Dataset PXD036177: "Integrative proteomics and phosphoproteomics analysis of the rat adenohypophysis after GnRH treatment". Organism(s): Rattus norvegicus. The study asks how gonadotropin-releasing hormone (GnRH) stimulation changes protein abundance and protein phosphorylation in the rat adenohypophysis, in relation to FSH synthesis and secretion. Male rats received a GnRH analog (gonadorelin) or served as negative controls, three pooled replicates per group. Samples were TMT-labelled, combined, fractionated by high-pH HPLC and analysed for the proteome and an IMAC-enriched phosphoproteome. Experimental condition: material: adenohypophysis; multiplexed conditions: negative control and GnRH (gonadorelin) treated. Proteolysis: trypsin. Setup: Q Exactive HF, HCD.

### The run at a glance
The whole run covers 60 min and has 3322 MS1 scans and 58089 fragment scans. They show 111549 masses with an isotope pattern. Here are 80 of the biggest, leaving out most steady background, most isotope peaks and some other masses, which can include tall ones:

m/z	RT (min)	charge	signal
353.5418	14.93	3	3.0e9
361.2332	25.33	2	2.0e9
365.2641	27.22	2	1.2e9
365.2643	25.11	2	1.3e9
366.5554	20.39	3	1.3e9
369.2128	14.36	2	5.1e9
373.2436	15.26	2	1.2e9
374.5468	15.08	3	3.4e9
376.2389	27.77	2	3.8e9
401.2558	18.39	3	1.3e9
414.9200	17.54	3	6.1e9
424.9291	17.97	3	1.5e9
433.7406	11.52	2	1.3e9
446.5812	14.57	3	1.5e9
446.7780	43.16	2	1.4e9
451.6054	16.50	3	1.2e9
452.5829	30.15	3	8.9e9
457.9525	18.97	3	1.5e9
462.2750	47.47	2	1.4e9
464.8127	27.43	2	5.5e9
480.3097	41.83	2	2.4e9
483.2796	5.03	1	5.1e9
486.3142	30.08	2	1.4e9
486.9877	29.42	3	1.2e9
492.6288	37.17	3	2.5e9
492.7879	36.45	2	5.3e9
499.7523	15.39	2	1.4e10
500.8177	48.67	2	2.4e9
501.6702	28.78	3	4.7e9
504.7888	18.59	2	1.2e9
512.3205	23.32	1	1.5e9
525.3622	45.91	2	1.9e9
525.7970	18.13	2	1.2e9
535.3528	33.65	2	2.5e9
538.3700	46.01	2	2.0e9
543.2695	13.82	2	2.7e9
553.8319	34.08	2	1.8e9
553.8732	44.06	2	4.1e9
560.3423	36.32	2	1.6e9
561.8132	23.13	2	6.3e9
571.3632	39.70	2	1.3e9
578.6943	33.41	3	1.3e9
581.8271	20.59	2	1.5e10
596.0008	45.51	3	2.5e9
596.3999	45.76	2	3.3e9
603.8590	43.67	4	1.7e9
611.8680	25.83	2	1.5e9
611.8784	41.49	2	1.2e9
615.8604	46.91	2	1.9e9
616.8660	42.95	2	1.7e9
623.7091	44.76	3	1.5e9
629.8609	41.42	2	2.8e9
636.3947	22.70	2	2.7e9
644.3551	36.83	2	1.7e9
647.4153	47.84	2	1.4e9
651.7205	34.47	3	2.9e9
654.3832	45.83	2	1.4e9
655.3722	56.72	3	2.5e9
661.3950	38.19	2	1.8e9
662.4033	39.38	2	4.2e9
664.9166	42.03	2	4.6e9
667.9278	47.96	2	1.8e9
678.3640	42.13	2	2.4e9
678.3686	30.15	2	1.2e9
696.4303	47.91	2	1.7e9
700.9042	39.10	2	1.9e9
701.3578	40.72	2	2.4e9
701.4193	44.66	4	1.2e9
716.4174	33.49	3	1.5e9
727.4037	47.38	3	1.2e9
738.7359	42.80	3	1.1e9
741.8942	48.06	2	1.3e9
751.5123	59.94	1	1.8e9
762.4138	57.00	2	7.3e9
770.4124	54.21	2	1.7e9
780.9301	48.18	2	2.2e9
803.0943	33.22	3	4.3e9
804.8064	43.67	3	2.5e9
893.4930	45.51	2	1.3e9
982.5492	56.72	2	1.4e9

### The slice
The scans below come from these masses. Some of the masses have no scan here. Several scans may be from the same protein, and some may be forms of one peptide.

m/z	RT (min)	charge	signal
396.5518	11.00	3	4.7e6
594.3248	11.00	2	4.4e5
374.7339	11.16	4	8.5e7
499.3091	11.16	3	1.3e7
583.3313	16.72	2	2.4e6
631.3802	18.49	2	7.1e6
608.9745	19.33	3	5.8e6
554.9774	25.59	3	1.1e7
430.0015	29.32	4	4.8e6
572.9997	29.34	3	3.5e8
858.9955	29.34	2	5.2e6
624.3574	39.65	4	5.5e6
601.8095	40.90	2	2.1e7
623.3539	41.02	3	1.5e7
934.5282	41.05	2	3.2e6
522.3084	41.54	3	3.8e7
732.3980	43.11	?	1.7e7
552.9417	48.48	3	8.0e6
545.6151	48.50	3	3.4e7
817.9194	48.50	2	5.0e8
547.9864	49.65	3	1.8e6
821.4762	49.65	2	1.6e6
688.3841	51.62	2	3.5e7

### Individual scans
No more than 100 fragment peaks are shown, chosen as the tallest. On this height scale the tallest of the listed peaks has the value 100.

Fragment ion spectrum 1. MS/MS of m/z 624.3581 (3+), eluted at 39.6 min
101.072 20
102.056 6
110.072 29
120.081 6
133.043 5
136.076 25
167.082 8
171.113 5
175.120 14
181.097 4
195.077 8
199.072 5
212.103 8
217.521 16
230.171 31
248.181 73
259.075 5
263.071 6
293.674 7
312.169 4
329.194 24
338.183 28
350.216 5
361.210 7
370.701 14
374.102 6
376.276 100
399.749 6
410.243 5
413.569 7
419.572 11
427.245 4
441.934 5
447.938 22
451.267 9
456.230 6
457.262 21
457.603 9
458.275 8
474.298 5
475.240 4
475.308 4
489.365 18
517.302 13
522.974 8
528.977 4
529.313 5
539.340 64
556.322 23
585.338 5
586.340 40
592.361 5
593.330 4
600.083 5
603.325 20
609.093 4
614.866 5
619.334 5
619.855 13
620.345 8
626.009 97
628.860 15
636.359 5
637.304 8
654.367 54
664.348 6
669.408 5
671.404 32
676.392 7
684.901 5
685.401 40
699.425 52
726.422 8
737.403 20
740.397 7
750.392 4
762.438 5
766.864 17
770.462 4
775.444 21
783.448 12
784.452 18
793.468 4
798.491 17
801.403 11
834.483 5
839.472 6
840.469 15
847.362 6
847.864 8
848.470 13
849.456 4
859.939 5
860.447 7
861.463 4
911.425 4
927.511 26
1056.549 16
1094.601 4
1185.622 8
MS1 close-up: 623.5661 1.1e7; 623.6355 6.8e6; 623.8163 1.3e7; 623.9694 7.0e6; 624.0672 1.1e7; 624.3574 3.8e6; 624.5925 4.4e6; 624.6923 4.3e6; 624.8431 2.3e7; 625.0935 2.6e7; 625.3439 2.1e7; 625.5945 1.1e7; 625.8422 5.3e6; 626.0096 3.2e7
Matches:
1. (+229.16)-EVQLVETGGGLVQPGR with an M+3 precursor | 0.99
Ion assignments: immonium Q (101.072), immonium E (102.056), y1 (175.120), cleaved tag (230.171), y3-NH3 (312.169), y3 (329.194), b2 (458.275), y5 (556.322), b3 (586.340), y6 (669.408), b4 (699.425), y7 (726.422), y8 (783.448), y8 isotope (784.452), b5 (798.491), y9 (840.469)

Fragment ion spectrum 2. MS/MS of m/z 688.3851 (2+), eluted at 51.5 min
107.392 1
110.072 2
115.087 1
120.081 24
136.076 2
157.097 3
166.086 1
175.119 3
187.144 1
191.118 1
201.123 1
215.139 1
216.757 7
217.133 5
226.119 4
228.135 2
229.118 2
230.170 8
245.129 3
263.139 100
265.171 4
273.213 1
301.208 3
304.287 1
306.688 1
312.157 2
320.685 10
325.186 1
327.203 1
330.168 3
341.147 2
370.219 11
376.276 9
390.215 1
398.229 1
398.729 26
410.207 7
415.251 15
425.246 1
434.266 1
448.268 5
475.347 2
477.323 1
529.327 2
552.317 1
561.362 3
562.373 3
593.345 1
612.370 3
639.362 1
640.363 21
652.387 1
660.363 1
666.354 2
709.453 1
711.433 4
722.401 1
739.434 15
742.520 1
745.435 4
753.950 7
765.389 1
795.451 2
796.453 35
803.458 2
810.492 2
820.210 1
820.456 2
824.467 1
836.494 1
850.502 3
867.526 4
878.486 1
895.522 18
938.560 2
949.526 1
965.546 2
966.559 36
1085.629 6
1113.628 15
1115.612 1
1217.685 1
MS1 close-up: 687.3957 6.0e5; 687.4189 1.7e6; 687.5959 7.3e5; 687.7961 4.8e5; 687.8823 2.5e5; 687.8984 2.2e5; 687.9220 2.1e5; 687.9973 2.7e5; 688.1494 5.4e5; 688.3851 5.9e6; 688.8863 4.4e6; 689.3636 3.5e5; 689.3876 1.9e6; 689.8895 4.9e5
Matches:
1. (+229.16)-ANPQVGVAFPF | 0.99
Ion assignments: immonium F (120.081), internal-VG (157.097), y1 (166.086), internal-PQ (226.119), internal-QV (228.135), cleaved tag (230.170), y2-H2O (245.129), y2 (263.139), a1 (273.213), b1 (301.208), internal-PQV (325.186), internal-VGVA (327.203), b2-NH3 (398.229), y3 (410.207), b2 (415.251), internal-PQVGVA (552.317), a4 (612.370), b4 (640.363), a5 (711.433), b5-NH3 (722.401), b5 (739.434), b6 (796.453), a7 (867.526), b7 (895.522), a8 (938.560), b8-NH3 (949.526), b8 (966.559), a9 (1085.629), b9 (1113.628)

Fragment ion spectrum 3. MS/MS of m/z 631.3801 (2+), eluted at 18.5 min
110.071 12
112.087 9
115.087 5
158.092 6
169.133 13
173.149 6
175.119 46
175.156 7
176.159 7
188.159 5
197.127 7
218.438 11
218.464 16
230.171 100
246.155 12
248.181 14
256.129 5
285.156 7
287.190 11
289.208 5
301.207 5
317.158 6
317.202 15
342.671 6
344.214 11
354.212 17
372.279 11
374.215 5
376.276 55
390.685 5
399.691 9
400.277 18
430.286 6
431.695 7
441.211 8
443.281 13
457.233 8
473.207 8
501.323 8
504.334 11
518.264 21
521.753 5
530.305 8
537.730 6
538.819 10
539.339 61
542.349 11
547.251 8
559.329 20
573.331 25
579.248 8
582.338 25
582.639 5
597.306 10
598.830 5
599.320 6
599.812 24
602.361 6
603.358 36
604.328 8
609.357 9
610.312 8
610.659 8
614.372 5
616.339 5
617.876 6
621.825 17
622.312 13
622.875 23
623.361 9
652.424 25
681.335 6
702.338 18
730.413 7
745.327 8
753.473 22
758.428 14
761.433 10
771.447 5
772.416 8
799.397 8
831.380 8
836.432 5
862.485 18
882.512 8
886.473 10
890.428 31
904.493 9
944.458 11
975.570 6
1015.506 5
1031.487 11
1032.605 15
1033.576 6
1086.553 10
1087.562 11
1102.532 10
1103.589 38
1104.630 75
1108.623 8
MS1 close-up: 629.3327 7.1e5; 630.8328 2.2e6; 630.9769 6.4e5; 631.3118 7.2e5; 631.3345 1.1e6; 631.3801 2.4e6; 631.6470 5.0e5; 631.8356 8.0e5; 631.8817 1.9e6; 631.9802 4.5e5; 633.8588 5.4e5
Matches:
1. (+229.16)-GLTEQQK(+229.16) | 0.90
Ion assignments: cleaved tag (230.171), b1 (287.190), a2 (372.279), y1 (376.276), b2 (400.277), b3 (501.323), y2 (504.334), b5 (758.428), y4 (761.433), y5 (862.485), y6 (975.570)
Further peaks fit a co-eluting peptide: (+229.16)-SLEGGGC(+57.02)PVR/2 at m/z 630.83, with y1 (175.119), b2 (430.286), b3 (559.329), y7 (702.338), y8 (831.380), b7 (890.428), y9 (944.458), b9 (1086.553)

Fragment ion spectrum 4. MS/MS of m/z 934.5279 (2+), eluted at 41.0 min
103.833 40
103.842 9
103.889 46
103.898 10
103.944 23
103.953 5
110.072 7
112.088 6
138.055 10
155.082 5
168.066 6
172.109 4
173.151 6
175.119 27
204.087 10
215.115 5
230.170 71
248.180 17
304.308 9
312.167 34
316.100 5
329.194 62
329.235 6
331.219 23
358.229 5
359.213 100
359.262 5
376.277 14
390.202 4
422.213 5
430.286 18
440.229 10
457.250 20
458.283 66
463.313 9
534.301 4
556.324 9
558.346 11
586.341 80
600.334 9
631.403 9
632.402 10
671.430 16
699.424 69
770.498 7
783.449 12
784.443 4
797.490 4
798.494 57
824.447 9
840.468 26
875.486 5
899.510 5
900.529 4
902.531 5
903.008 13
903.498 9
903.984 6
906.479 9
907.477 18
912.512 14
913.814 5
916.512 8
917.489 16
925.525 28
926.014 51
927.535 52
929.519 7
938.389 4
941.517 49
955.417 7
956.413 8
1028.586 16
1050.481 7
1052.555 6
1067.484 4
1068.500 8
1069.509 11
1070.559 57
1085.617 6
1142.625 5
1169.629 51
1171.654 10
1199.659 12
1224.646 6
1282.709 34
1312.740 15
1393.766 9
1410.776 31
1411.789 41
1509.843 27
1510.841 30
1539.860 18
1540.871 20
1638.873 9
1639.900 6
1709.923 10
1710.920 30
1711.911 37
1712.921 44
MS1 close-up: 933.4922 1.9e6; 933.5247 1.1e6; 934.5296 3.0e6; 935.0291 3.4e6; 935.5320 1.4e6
Matches:
1. (+229.16)-EVQLVETGGGLVQPGR | 0.99
Ion assignments: immonium R-NH3 (112.088), internal-PG (155.082), y1 (175.119), y2-NH3 (215.115), cleaved tag (230.170), y3-NH3 (312.167), y3 (329.194), a1 (331.219), b1 (359.213), a2 (430.286), y4-NH3 (440.229), y4 (457.250), b2 (458.283), y5 (556.324), a3 (558.346), b3 (586.341), a4 (671.430), b4 (699.424), a5 (770.498), y8 (783.449), b5 (798.494), y9 (840.468), p-H2O 2+ (925.525), p-NH3 2+ (926.014), b6 (927.535), y10 (941.517), b7 (1028.586), y11-H2O (1052.555), y11 (1070.559), b8 (1085.617), b9 (1142.625), y12 (1169.629), a10 (1171.654), b10 (1199.659), y13 (1282.709), b11 (1312.740), y14 (1410.776), b12 (1411.789), y15 (1509.843), y15 isotope (1510.841), b13 (1539.860), b13 isotope (1540.871)

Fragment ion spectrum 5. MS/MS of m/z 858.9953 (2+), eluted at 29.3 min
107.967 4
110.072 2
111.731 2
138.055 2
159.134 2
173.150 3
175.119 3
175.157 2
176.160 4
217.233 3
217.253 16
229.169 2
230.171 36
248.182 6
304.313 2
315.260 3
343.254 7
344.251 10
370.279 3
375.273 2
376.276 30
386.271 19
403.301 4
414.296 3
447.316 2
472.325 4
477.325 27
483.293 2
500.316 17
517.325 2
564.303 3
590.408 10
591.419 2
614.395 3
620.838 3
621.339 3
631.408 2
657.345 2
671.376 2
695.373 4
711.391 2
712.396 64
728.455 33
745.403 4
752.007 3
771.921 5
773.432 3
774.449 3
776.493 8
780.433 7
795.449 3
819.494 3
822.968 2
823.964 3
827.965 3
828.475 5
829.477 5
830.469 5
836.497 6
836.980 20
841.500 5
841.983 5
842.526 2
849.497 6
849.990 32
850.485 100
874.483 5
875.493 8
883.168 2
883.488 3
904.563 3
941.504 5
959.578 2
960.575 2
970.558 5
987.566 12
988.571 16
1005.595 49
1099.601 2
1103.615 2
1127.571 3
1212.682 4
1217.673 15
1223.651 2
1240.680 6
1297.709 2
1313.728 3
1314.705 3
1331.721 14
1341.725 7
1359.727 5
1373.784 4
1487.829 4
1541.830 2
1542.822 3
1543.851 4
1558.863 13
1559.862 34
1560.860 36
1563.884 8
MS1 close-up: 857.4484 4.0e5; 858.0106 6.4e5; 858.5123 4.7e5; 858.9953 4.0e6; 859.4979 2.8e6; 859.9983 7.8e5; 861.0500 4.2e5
Matches:
1. (+229.16)-RNPDTQWITK(+229.16) | 0.99
Ion assignments: cleaved tag (230.171), y1 (376.276), b1 (386.271), a2 (472.325), y2 (477.325), b2-NH3 (483.293), b2 (500.316), b7 2+ (564.303), y3 (590.408), b8 2+ (620.838), b8 2+ isotope (621.339), b4-NH3 (695.373), b4 (712.396), y4 (776.493), p-H2O 2+ (849.990), p-NH3 2+ (850.485), b6 (941.504), y6-NH3 (988.571), y6 (1005.595), b7 (1127.571), y8 (1217.673), b8-NH3 (1223.651), b8 (1240.680), a9 (1313.728), y9-NH3 (1314.705), y9 (1331.721), b9 (1341.725)

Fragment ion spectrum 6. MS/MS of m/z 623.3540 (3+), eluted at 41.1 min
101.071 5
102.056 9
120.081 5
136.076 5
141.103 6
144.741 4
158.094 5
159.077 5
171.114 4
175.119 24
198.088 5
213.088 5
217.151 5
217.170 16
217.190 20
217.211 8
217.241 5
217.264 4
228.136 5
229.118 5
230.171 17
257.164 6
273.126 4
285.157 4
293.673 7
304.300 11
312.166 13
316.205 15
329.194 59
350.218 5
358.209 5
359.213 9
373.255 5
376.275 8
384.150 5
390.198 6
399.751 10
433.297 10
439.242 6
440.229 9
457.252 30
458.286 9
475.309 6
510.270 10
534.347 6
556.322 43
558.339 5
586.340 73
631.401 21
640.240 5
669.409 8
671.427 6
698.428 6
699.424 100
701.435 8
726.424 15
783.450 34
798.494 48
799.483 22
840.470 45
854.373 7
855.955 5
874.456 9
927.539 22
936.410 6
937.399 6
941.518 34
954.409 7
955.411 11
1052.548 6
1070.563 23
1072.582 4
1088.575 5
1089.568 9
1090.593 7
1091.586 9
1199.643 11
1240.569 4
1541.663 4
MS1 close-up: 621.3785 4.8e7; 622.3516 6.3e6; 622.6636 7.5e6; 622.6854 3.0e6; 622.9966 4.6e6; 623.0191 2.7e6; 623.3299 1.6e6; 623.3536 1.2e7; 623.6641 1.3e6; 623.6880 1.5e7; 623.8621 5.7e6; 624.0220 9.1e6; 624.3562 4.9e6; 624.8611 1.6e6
The same neutral mass as scan 4, in a different charge state and at about the same time. The peaks in common include that scan's y1, y3, y4, y5, y8, y9, y10 and y11.
Matches:
1. (+229.16)-EVQLVETGGGLVQPGR | 0.99
Ion assignments: immonium Q (101.071), immonium E (102.056), y1-NH3 (158.094), internal-TG (159.077), internal-GL (171.114), y1 (175.119), internal-VQ (228.136), internal-VE (229.118), cleaved tag (230.171), internal-GGGL (285.157), y3-NH3 (312.166), y3 (329.194), b1 (359.213), y4-H2O (439.242), y4-NH3 (440.229), y4 (457.252), b2 (458.286), y5 (556.322), b3 (586.340), y6 (669.409), a4 (671.427), b4 (699.424), y7 (726.424), y8 (783.450), b5 (798.494), y9 (840.470), b6 (927.539), y10 (941.518), y11-H2O (1052.548), y11 (1070.563), b10 (1199.643)

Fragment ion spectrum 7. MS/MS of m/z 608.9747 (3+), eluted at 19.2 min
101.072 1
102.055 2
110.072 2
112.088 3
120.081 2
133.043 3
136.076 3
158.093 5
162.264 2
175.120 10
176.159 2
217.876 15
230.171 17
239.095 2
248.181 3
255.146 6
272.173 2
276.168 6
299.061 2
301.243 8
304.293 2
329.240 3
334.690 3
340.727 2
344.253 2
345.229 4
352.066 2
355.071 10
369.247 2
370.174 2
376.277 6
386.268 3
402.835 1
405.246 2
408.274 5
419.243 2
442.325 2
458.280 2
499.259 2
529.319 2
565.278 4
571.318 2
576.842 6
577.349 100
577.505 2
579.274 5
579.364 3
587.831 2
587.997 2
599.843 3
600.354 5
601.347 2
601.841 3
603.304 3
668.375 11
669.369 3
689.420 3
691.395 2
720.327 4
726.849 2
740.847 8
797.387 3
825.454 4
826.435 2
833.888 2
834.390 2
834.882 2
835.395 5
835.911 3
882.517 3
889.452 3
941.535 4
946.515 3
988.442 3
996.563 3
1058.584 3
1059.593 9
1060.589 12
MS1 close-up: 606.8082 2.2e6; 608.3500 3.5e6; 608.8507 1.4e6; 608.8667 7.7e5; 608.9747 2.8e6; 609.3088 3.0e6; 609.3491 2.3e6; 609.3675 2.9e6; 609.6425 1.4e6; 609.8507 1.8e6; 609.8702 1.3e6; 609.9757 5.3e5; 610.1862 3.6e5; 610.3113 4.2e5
Matches:
1. (+229.16)-RPPQEC(+57.02)C(+57.02)PPELGR | 0.99
Ion assignments: immonium Q (101.072), immonium E (102.055), immonium R-NH3 (112.088), immonium C(cam) (133.043), y1-NH3 (158.093), y1 (175.120), cleaved tag (230.171), y6 2+ (334.690), y3 (345.229), b1 (386.268), b5 2+ (419.243), b6 2+ (499.259), y5 (571.318), b7 2+ (579.274), p-NH3 3+ (603.304), y6 (668.375), b4-NH3 (691.395), y12 2+ (720.327), b10 2+ (740.847), b11 2+ (797.387), y8 (988.442)

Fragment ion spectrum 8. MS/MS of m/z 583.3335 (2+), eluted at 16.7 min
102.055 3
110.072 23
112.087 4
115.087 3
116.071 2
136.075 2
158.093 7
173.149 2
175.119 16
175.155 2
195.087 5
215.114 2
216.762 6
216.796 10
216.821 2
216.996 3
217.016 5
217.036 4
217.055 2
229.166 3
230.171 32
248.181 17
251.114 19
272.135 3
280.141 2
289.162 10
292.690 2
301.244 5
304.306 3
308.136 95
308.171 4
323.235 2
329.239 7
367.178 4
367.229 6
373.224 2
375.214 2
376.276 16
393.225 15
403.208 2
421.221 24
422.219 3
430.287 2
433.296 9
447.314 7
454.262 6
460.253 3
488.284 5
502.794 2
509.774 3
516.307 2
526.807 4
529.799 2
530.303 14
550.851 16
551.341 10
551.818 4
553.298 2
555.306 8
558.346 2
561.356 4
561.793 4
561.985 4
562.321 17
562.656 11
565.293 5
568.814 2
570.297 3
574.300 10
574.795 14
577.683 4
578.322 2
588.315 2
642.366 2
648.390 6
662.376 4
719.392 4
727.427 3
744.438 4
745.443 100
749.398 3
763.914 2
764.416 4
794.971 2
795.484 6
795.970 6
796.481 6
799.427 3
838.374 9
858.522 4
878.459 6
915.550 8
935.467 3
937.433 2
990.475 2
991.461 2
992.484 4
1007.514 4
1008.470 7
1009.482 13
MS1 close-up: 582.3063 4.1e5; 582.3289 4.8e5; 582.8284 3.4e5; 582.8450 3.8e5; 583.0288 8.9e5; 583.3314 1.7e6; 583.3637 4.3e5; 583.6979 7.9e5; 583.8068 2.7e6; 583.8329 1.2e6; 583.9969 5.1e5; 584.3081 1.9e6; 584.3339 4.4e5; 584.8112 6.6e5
Matches:
1. (+42.01)-AHGIPSQGK(+229.16) | 0.99
Ion assignments: immonium H (110.072), internal-HG (195.087), cleaved tag (230.171), b2 (251.114), a3 (280.141), b3 (308.136), internal-HGI (308.171), y5 2+ (373.224), y1 (376.276), a4 (393.225), b4-H2O (403.208), b4 (421.221), y2 (433.296), y8 2+ (526.807), y3 (561.356), y4 (648.390), y5-H2O (727.427), y5 (745.443), y6 (858.522), y7 (915.550)

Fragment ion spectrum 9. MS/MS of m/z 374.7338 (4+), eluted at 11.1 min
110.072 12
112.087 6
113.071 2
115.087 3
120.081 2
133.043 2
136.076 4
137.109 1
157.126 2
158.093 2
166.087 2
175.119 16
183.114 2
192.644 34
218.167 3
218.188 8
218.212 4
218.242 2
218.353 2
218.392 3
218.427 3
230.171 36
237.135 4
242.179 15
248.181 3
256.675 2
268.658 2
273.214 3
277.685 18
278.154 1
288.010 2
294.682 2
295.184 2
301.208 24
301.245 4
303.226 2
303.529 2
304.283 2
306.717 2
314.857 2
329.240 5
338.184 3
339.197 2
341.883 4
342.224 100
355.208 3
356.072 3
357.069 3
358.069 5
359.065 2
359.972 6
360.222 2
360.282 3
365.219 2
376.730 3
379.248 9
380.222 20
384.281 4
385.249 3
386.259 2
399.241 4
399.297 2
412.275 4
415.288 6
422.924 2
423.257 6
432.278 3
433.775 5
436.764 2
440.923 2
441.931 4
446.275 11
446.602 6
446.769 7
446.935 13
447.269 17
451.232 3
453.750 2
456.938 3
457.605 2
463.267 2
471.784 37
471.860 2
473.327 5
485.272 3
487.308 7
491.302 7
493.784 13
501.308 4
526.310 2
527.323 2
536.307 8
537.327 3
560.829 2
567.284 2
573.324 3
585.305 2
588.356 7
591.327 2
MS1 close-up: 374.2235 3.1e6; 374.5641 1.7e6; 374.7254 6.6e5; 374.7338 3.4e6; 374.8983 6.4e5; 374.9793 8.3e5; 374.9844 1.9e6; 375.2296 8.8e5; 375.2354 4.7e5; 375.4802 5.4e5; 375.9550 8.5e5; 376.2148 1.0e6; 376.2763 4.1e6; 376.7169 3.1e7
Matches:
1. (+229.16)-APRPTRPDK(+229.16) | 0.99
Ion assignments: immonium R-NH3 (112.087), cleaved tag (230.171), a1 (273.214), b3 2+ (277.685), y3 2+ (294.682), b1 (301.208), b6 3+ (303.529), y6 3+ (314.857), internal-RPT (355.208), b5 2+ (376.730), y8 3+ (399.241), y5 2+ (423.257), b6-NH3 2+ (446.275), y6-NH3 2+ (463.267), y6 2+ (471.784), y2 (491.302), b8 2+ (560.829), y3 (588.356)

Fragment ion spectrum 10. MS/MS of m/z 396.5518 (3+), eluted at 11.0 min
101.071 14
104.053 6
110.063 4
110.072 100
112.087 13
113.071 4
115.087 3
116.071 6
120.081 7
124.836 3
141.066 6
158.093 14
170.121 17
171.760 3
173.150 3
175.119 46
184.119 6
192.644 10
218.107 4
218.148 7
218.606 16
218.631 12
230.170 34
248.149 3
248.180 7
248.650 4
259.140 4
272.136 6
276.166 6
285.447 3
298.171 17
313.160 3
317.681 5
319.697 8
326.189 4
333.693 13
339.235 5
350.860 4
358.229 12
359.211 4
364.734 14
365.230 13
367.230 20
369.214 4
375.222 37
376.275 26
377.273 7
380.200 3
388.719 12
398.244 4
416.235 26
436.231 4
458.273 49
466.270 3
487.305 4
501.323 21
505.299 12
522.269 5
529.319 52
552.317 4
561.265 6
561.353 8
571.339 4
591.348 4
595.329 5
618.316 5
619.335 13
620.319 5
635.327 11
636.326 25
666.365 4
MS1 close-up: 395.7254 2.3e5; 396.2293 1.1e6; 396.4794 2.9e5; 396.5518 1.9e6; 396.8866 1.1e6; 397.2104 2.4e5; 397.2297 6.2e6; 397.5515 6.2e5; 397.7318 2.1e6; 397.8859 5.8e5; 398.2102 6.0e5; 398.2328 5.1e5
Matches:
1. (+229.16)-EGIHM(+15.99)VTR | 0.95
Ion assignments: immonium M (104.053), immonium H (110.072), immonium R-NH3 (112.087), y1-NH3 (158.093), y1 (175.119), cleaved tag (230.170), y2-NH3 (259.140), y2 (276.166), b4 2+ (333.693), b1 (359.211), p-CH4SO 3+ (375.222), b2 (416.235), y4-CH4SO (458.273), a3 (501.323), y4 (522.269), b3 (529.319), y5-CH4SO (595.329)

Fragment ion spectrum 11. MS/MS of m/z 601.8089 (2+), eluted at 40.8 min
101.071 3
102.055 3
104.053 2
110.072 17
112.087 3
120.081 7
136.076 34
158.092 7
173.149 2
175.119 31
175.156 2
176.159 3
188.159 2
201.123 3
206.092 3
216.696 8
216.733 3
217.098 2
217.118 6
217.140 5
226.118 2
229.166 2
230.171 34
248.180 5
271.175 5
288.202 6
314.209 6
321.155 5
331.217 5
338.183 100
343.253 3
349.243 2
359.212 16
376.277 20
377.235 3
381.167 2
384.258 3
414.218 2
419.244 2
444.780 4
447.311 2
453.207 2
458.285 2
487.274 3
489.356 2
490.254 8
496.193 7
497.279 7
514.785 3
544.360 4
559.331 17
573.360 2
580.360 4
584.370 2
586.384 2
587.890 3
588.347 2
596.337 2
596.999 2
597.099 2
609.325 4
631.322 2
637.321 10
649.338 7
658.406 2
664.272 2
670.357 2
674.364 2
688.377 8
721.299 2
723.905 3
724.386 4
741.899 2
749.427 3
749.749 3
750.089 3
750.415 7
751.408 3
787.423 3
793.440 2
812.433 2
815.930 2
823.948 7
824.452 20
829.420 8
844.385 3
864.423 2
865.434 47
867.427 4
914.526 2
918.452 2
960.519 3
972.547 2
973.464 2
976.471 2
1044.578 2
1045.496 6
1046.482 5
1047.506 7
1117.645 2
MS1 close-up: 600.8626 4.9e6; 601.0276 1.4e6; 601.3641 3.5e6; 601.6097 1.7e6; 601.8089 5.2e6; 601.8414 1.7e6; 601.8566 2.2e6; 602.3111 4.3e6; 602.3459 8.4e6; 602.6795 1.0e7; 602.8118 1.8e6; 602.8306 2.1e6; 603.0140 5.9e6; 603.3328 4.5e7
Matches:
1. (+229.16)-EMFLDYR | 0.95
Ion assignments: immonium E (102.055), immonium M (104.053), immonium R-NH3 (112.087), immonium F (120.081), immonium Y (136.076), y1-NH3 (158.092), y1 (175.119), cleaved tag (230.171), y2-NH3 (321.155), a1 (331.217), y2 (338.183), b1 (359.212), y3 (453.207), b2 (490.254), a3 (609.325), b3 (637.321), b4 (750.415), b5 (865.434)

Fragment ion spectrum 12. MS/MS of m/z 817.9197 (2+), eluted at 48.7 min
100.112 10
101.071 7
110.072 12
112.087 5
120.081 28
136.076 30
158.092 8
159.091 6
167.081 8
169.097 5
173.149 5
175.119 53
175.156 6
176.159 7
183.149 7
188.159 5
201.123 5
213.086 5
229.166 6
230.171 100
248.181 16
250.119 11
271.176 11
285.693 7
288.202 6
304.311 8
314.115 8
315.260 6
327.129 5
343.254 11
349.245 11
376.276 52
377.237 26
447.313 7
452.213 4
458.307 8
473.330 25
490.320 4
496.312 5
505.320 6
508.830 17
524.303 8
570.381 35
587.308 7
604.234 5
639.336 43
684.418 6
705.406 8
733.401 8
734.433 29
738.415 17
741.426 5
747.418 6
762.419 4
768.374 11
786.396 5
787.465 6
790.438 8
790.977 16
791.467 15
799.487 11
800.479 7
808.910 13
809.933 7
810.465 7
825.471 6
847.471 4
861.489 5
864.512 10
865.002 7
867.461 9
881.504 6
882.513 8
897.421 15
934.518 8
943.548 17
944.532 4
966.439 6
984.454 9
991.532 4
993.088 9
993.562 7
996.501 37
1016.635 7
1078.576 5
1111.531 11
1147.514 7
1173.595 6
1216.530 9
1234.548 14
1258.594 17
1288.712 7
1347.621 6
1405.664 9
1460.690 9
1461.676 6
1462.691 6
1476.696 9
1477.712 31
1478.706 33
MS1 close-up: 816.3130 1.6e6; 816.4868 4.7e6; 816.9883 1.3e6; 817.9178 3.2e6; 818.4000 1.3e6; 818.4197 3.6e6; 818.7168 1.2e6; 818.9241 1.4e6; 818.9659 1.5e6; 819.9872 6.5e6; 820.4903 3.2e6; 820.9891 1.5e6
Matches:
1. (+229.16)-FFDEESYSLLR | 0.99
Ion assignments: immonium R-NH3 (112.087), immonium F (120.081), immonium Y (136.076), y1-NH3 (158.092), y1 (175.119), cleaved tag (230.171), y2-NH3 (271.176), y2 (288.202), a1 (349.245), b1 (377.237), a2 (496.312), b2 (524.303), b3 (639.336), y6 (738.415), b4 (768.374), p-H2O 2+ (808.910), y7 (867.461), b5 (897.421), b6-H2O (966.439), b6 (984.454), y8 (996.501), y9 (1111.531), b7 (1147.514), b8-H2O (1216.530), b8 (1234.548), y10 (1258.594), b9 (1347.621)

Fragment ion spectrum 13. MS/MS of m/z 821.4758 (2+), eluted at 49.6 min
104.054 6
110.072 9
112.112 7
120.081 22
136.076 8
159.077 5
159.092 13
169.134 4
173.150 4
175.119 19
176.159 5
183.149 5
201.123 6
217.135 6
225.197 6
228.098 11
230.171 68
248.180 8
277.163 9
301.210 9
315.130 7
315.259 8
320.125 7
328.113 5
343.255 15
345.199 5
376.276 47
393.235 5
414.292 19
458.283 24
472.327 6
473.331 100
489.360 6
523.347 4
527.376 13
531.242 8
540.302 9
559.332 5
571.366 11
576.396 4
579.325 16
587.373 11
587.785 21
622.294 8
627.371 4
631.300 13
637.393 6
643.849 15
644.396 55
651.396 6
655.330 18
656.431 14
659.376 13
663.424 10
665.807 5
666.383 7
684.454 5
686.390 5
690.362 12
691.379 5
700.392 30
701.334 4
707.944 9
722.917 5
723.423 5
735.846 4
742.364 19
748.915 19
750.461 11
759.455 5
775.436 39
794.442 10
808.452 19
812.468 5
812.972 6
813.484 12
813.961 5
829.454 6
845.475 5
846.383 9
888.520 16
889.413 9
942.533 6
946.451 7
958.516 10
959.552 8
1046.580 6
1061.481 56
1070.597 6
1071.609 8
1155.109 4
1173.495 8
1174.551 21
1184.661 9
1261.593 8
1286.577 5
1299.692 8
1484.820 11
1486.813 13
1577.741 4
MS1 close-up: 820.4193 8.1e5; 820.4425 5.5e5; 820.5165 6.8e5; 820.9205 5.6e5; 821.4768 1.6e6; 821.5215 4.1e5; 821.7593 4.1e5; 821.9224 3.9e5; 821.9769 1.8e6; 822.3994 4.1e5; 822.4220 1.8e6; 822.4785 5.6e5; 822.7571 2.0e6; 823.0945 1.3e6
Matches:
1. (+229.16)-LDLLEEQVAGAVR | 0.90
Ion assignments: y1 (175.119), cleaved tag (230.171), a1 (315.259), b1 (343.255), b2 (458.283), b3 (571.366), b4 (684.454), p-H2O 2+ (812.468), p-NH3 2+ (812.972), b5 (813.484), y8 (829.454), b6 (942.533), b7 (1070.597), y11 (1184.661), y12 (1299.692)
Further peaks fit a co-eluting peptide: (+229.16)-YFDSFGDLSSASAIMGNPK(+229.16)/3 at m/z 822.42, with y1 (376.276), y2 (473.331), b2 (540.302), y3 (587.373), y4 (644.396), b3 (655.330), b4 (742.364), y5 (775.436), y6 (888.520), b6 (946.451), y7 (959.552), b7 (1061.481), b9 (1261.593), b13 (1577.741)

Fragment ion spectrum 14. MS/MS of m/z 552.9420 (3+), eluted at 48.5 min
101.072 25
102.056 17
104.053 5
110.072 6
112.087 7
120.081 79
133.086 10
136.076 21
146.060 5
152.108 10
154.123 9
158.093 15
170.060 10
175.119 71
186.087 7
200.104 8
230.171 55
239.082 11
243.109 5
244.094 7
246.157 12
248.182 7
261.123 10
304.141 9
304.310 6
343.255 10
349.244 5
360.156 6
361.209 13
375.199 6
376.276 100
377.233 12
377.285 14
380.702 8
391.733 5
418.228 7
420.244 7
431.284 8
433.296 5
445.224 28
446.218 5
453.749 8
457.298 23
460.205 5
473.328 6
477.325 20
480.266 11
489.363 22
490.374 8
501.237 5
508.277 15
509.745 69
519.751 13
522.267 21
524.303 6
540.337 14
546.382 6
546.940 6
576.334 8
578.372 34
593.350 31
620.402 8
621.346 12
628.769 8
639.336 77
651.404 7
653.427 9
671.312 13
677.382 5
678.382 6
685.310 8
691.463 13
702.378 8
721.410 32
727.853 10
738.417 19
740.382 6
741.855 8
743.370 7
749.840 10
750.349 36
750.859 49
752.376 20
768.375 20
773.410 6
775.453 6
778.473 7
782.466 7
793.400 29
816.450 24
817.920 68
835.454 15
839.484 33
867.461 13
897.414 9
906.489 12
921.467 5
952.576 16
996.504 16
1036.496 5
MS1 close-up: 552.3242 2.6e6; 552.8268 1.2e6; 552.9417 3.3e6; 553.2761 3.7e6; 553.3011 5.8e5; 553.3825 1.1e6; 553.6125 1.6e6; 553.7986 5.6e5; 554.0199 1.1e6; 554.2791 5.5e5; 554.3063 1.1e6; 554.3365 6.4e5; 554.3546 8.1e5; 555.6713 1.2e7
Compared with scan 12, this peptide measures about 21.98 Da heavier. The peaks in common include scan 12's b2, b3, b4, y1 and y6.
Matches:
1. (+229.16)-FFDEESYSLLR plus a sodium ion in place of a proton (+21.982 Da), site not determined | 0.90
Ion assignments: immonium E (102.056), immonium R-NH3 (112.087), immonium F (120.081), immonium Y (136.076), y1-NH3 (158.093), y1 (175.119), cleaved tag (230.171), a1 (349.244), y7 2+ (445.224), y8-NH3 2+ (501.237), y8 2+ (509.745), b2 (524.303), p-H2O 3+ (546.940), b3 (639.336), y6 (738.417), a4 (740.382), b4 (768.375)

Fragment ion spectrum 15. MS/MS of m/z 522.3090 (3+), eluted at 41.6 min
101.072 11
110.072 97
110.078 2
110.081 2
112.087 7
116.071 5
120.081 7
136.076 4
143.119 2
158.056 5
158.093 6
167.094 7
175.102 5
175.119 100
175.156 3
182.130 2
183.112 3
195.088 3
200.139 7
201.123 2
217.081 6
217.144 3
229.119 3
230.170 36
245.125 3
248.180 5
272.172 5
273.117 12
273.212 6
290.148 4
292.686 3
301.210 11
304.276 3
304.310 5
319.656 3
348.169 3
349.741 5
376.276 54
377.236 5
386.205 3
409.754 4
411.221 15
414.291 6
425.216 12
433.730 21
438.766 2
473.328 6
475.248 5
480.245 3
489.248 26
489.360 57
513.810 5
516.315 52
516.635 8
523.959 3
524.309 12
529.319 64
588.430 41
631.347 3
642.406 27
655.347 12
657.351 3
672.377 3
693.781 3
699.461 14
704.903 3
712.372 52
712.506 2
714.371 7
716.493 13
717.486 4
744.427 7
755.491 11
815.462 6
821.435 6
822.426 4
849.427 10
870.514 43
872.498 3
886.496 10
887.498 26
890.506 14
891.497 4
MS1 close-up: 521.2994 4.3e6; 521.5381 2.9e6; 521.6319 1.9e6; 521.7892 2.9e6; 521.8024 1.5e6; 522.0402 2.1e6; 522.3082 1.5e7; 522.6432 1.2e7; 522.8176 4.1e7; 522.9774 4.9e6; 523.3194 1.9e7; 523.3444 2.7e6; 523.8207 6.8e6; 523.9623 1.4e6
Matches:
1. (+229.16)-FFMGHQVLK(+229.16) | 0.99
Ion assignments: immonium Q (101.072), immonium H (110.072), immonium F (120.081), cleaved tag (230.170), y1 (376.276), b1 (377.236), b5 2+ (425.216), b6-H2O 2+ (480.245), b6 2+ (489.248), y2 (489.360), p-NH3 3+ (516.635), b2 (524.309), y3 (588.430), b3 (655.347), y4-NH3 (699.461), b4 (712.372), y4 (716.493), a5 (821.435), b5 (849.427)

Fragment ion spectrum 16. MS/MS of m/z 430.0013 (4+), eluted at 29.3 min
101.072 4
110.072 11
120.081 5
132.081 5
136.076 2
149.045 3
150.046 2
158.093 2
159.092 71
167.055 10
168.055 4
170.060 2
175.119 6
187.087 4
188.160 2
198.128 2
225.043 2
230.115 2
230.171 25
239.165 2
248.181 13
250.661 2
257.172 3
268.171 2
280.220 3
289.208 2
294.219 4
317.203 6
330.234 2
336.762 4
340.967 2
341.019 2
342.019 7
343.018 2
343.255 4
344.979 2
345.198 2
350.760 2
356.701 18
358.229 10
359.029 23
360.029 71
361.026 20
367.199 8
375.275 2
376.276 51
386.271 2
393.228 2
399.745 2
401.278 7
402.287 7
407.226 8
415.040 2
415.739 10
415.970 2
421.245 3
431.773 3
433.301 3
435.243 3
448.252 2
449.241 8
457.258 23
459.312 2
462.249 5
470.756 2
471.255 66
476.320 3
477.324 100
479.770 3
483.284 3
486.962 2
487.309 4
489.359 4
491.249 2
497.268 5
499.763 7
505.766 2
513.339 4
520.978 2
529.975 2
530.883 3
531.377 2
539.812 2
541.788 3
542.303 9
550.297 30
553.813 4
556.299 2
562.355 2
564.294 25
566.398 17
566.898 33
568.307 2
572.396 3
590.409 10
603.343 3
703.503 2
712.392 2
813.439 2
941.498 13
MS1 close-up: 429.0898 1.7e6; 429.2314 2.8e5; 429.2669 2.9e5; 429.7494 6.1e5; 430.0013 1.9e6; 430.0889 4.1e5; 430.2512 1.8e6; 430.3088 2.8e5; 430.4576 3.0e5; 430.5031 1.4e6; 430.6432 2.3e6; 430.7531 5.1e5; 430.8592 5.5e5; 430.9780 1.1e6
Same neutral mass as scan 5, in a different charge state and at about the same time. Recurring here: that scan's b1, b4, b6, b7 2+, y1, y2 and y3.
Matches:
1. (+229.16)-RNPDTQWITK(+229.16) | 0.99
Ion assignments: immonium Q (101.072), immonium W (159.092), internal-TQ (230.115), cleaved tag (230.171), y2 2+ (239.165), b2 2+ (250.661), b4 2+ (356.701), y1 (376.276), b1 (386.271), b5 2+ (407.226), y2-H2O (459.312), b6-H2O 2+ (462.249), b6 2+ (471.255), y2 (477.324), b2-NH3 (483.284), b7 2+ (564.294), y3-H2O (572.396), y3 (590.409), b4 (712.392), b5 (813.439), b6 (941.498)

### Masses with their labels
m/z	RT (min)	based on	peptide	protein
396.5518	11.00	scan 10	(+229.16)-EGIHM(+15.99)VTR	Xrcc5
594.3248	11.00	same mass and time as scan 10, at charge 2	(+229.16)-EGIHM(+15.99)VTR	Xrcc5
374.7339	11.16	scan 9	(+229.16)-APRPTRPDK(+229.16)	Rpl15
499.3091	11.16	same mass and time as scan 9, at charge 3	(+229.16)-APRPTRPDK(+229.16)	Rpl15
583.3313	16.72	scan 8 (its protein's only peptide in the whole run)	(+42.01)-AHGIPSQGK(+229.16)	Mpped2 (rests on one peptide)
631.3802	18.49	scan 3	(+229.16)-GLTEQQK(+229.16)	Xrcc5
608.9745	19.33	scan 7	(+229.16)-RPPQEC(+57.02)C(+57.02)PPELGR	Emilin1
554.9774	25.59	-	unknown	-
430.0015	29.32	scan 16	(+229.16)-RNPDTQWITK(+229.16)	Rpl15
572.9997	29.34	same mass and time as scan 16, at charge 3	(+229.16)-RNPDTQWITK(+229.16)	Rpl15
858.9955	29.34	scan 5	(+229.16)-RNPDTQWITK(+229.16)	Rpl15
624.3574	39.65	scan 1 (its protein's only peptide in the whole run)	(+229.16)-EVQLVETGGGLVQPGR with an M+3 precursor	Ighg (rests on one peptide)
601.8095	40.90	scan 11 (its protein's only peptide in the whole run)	(+229.16)-EMFLDYR	Arl2bp (rests on one peptide)
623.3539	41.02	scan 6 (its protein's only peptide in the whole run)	(+229.16)-EVQLVETGGGLVQPGR	Ighg (rests on one peptide)
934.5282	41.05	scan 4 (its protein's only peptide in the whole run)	(+229.16)-EVQLVETGGGLVQPGR	Ighg (rests on one peptide)
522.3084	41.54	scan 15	(+229.16)-FFMGHQVLK(+229.16)	Xrcc5
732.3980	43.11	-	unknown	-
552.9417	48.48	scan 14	(+229.16)-FFDEESYSLLR with a sodium ion in place of a proton (+21.982 Da); the site is not settled	Ssr4
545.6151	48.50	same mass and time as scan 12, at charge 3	(+229.16)-FFDEESYSLLR	Ssr4
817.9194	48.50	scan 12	(+229.16)-FFDEESYSLLR	Ssr4
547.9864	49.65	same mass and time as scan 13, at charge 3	(+229.16)-LDLLEEQVAGAVR	Emilin1
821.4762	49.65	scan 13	(+229.16)-LDLLEEQVAGAVR	Emilin1
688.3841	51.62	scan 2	(+229.16)-ANPQVGVAFPF	Xrcc5

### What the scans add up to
- Scans 2, 3, 10 and 15: 4 peptides of X-ray repair cross complementing 5 (Xrcc5, A0ABK0LB79). These scans cover residues 340-354, 499-507 and 545-555 of its 876 residues.
- Scans 5, 9 and 16: 2 peptides of Large ribosomal subunit protein eL15 (Rpl15, P61314). These scans cover residues 39-47 and 144-153 of its 204 residues.
- Scans 7 and 13: 2 peptides of Elastin microfibril interfacer 1 (Emilin1, A0A8I6AGS7). These scans cover residues 396-408 and 512-524 of its 1064 residues.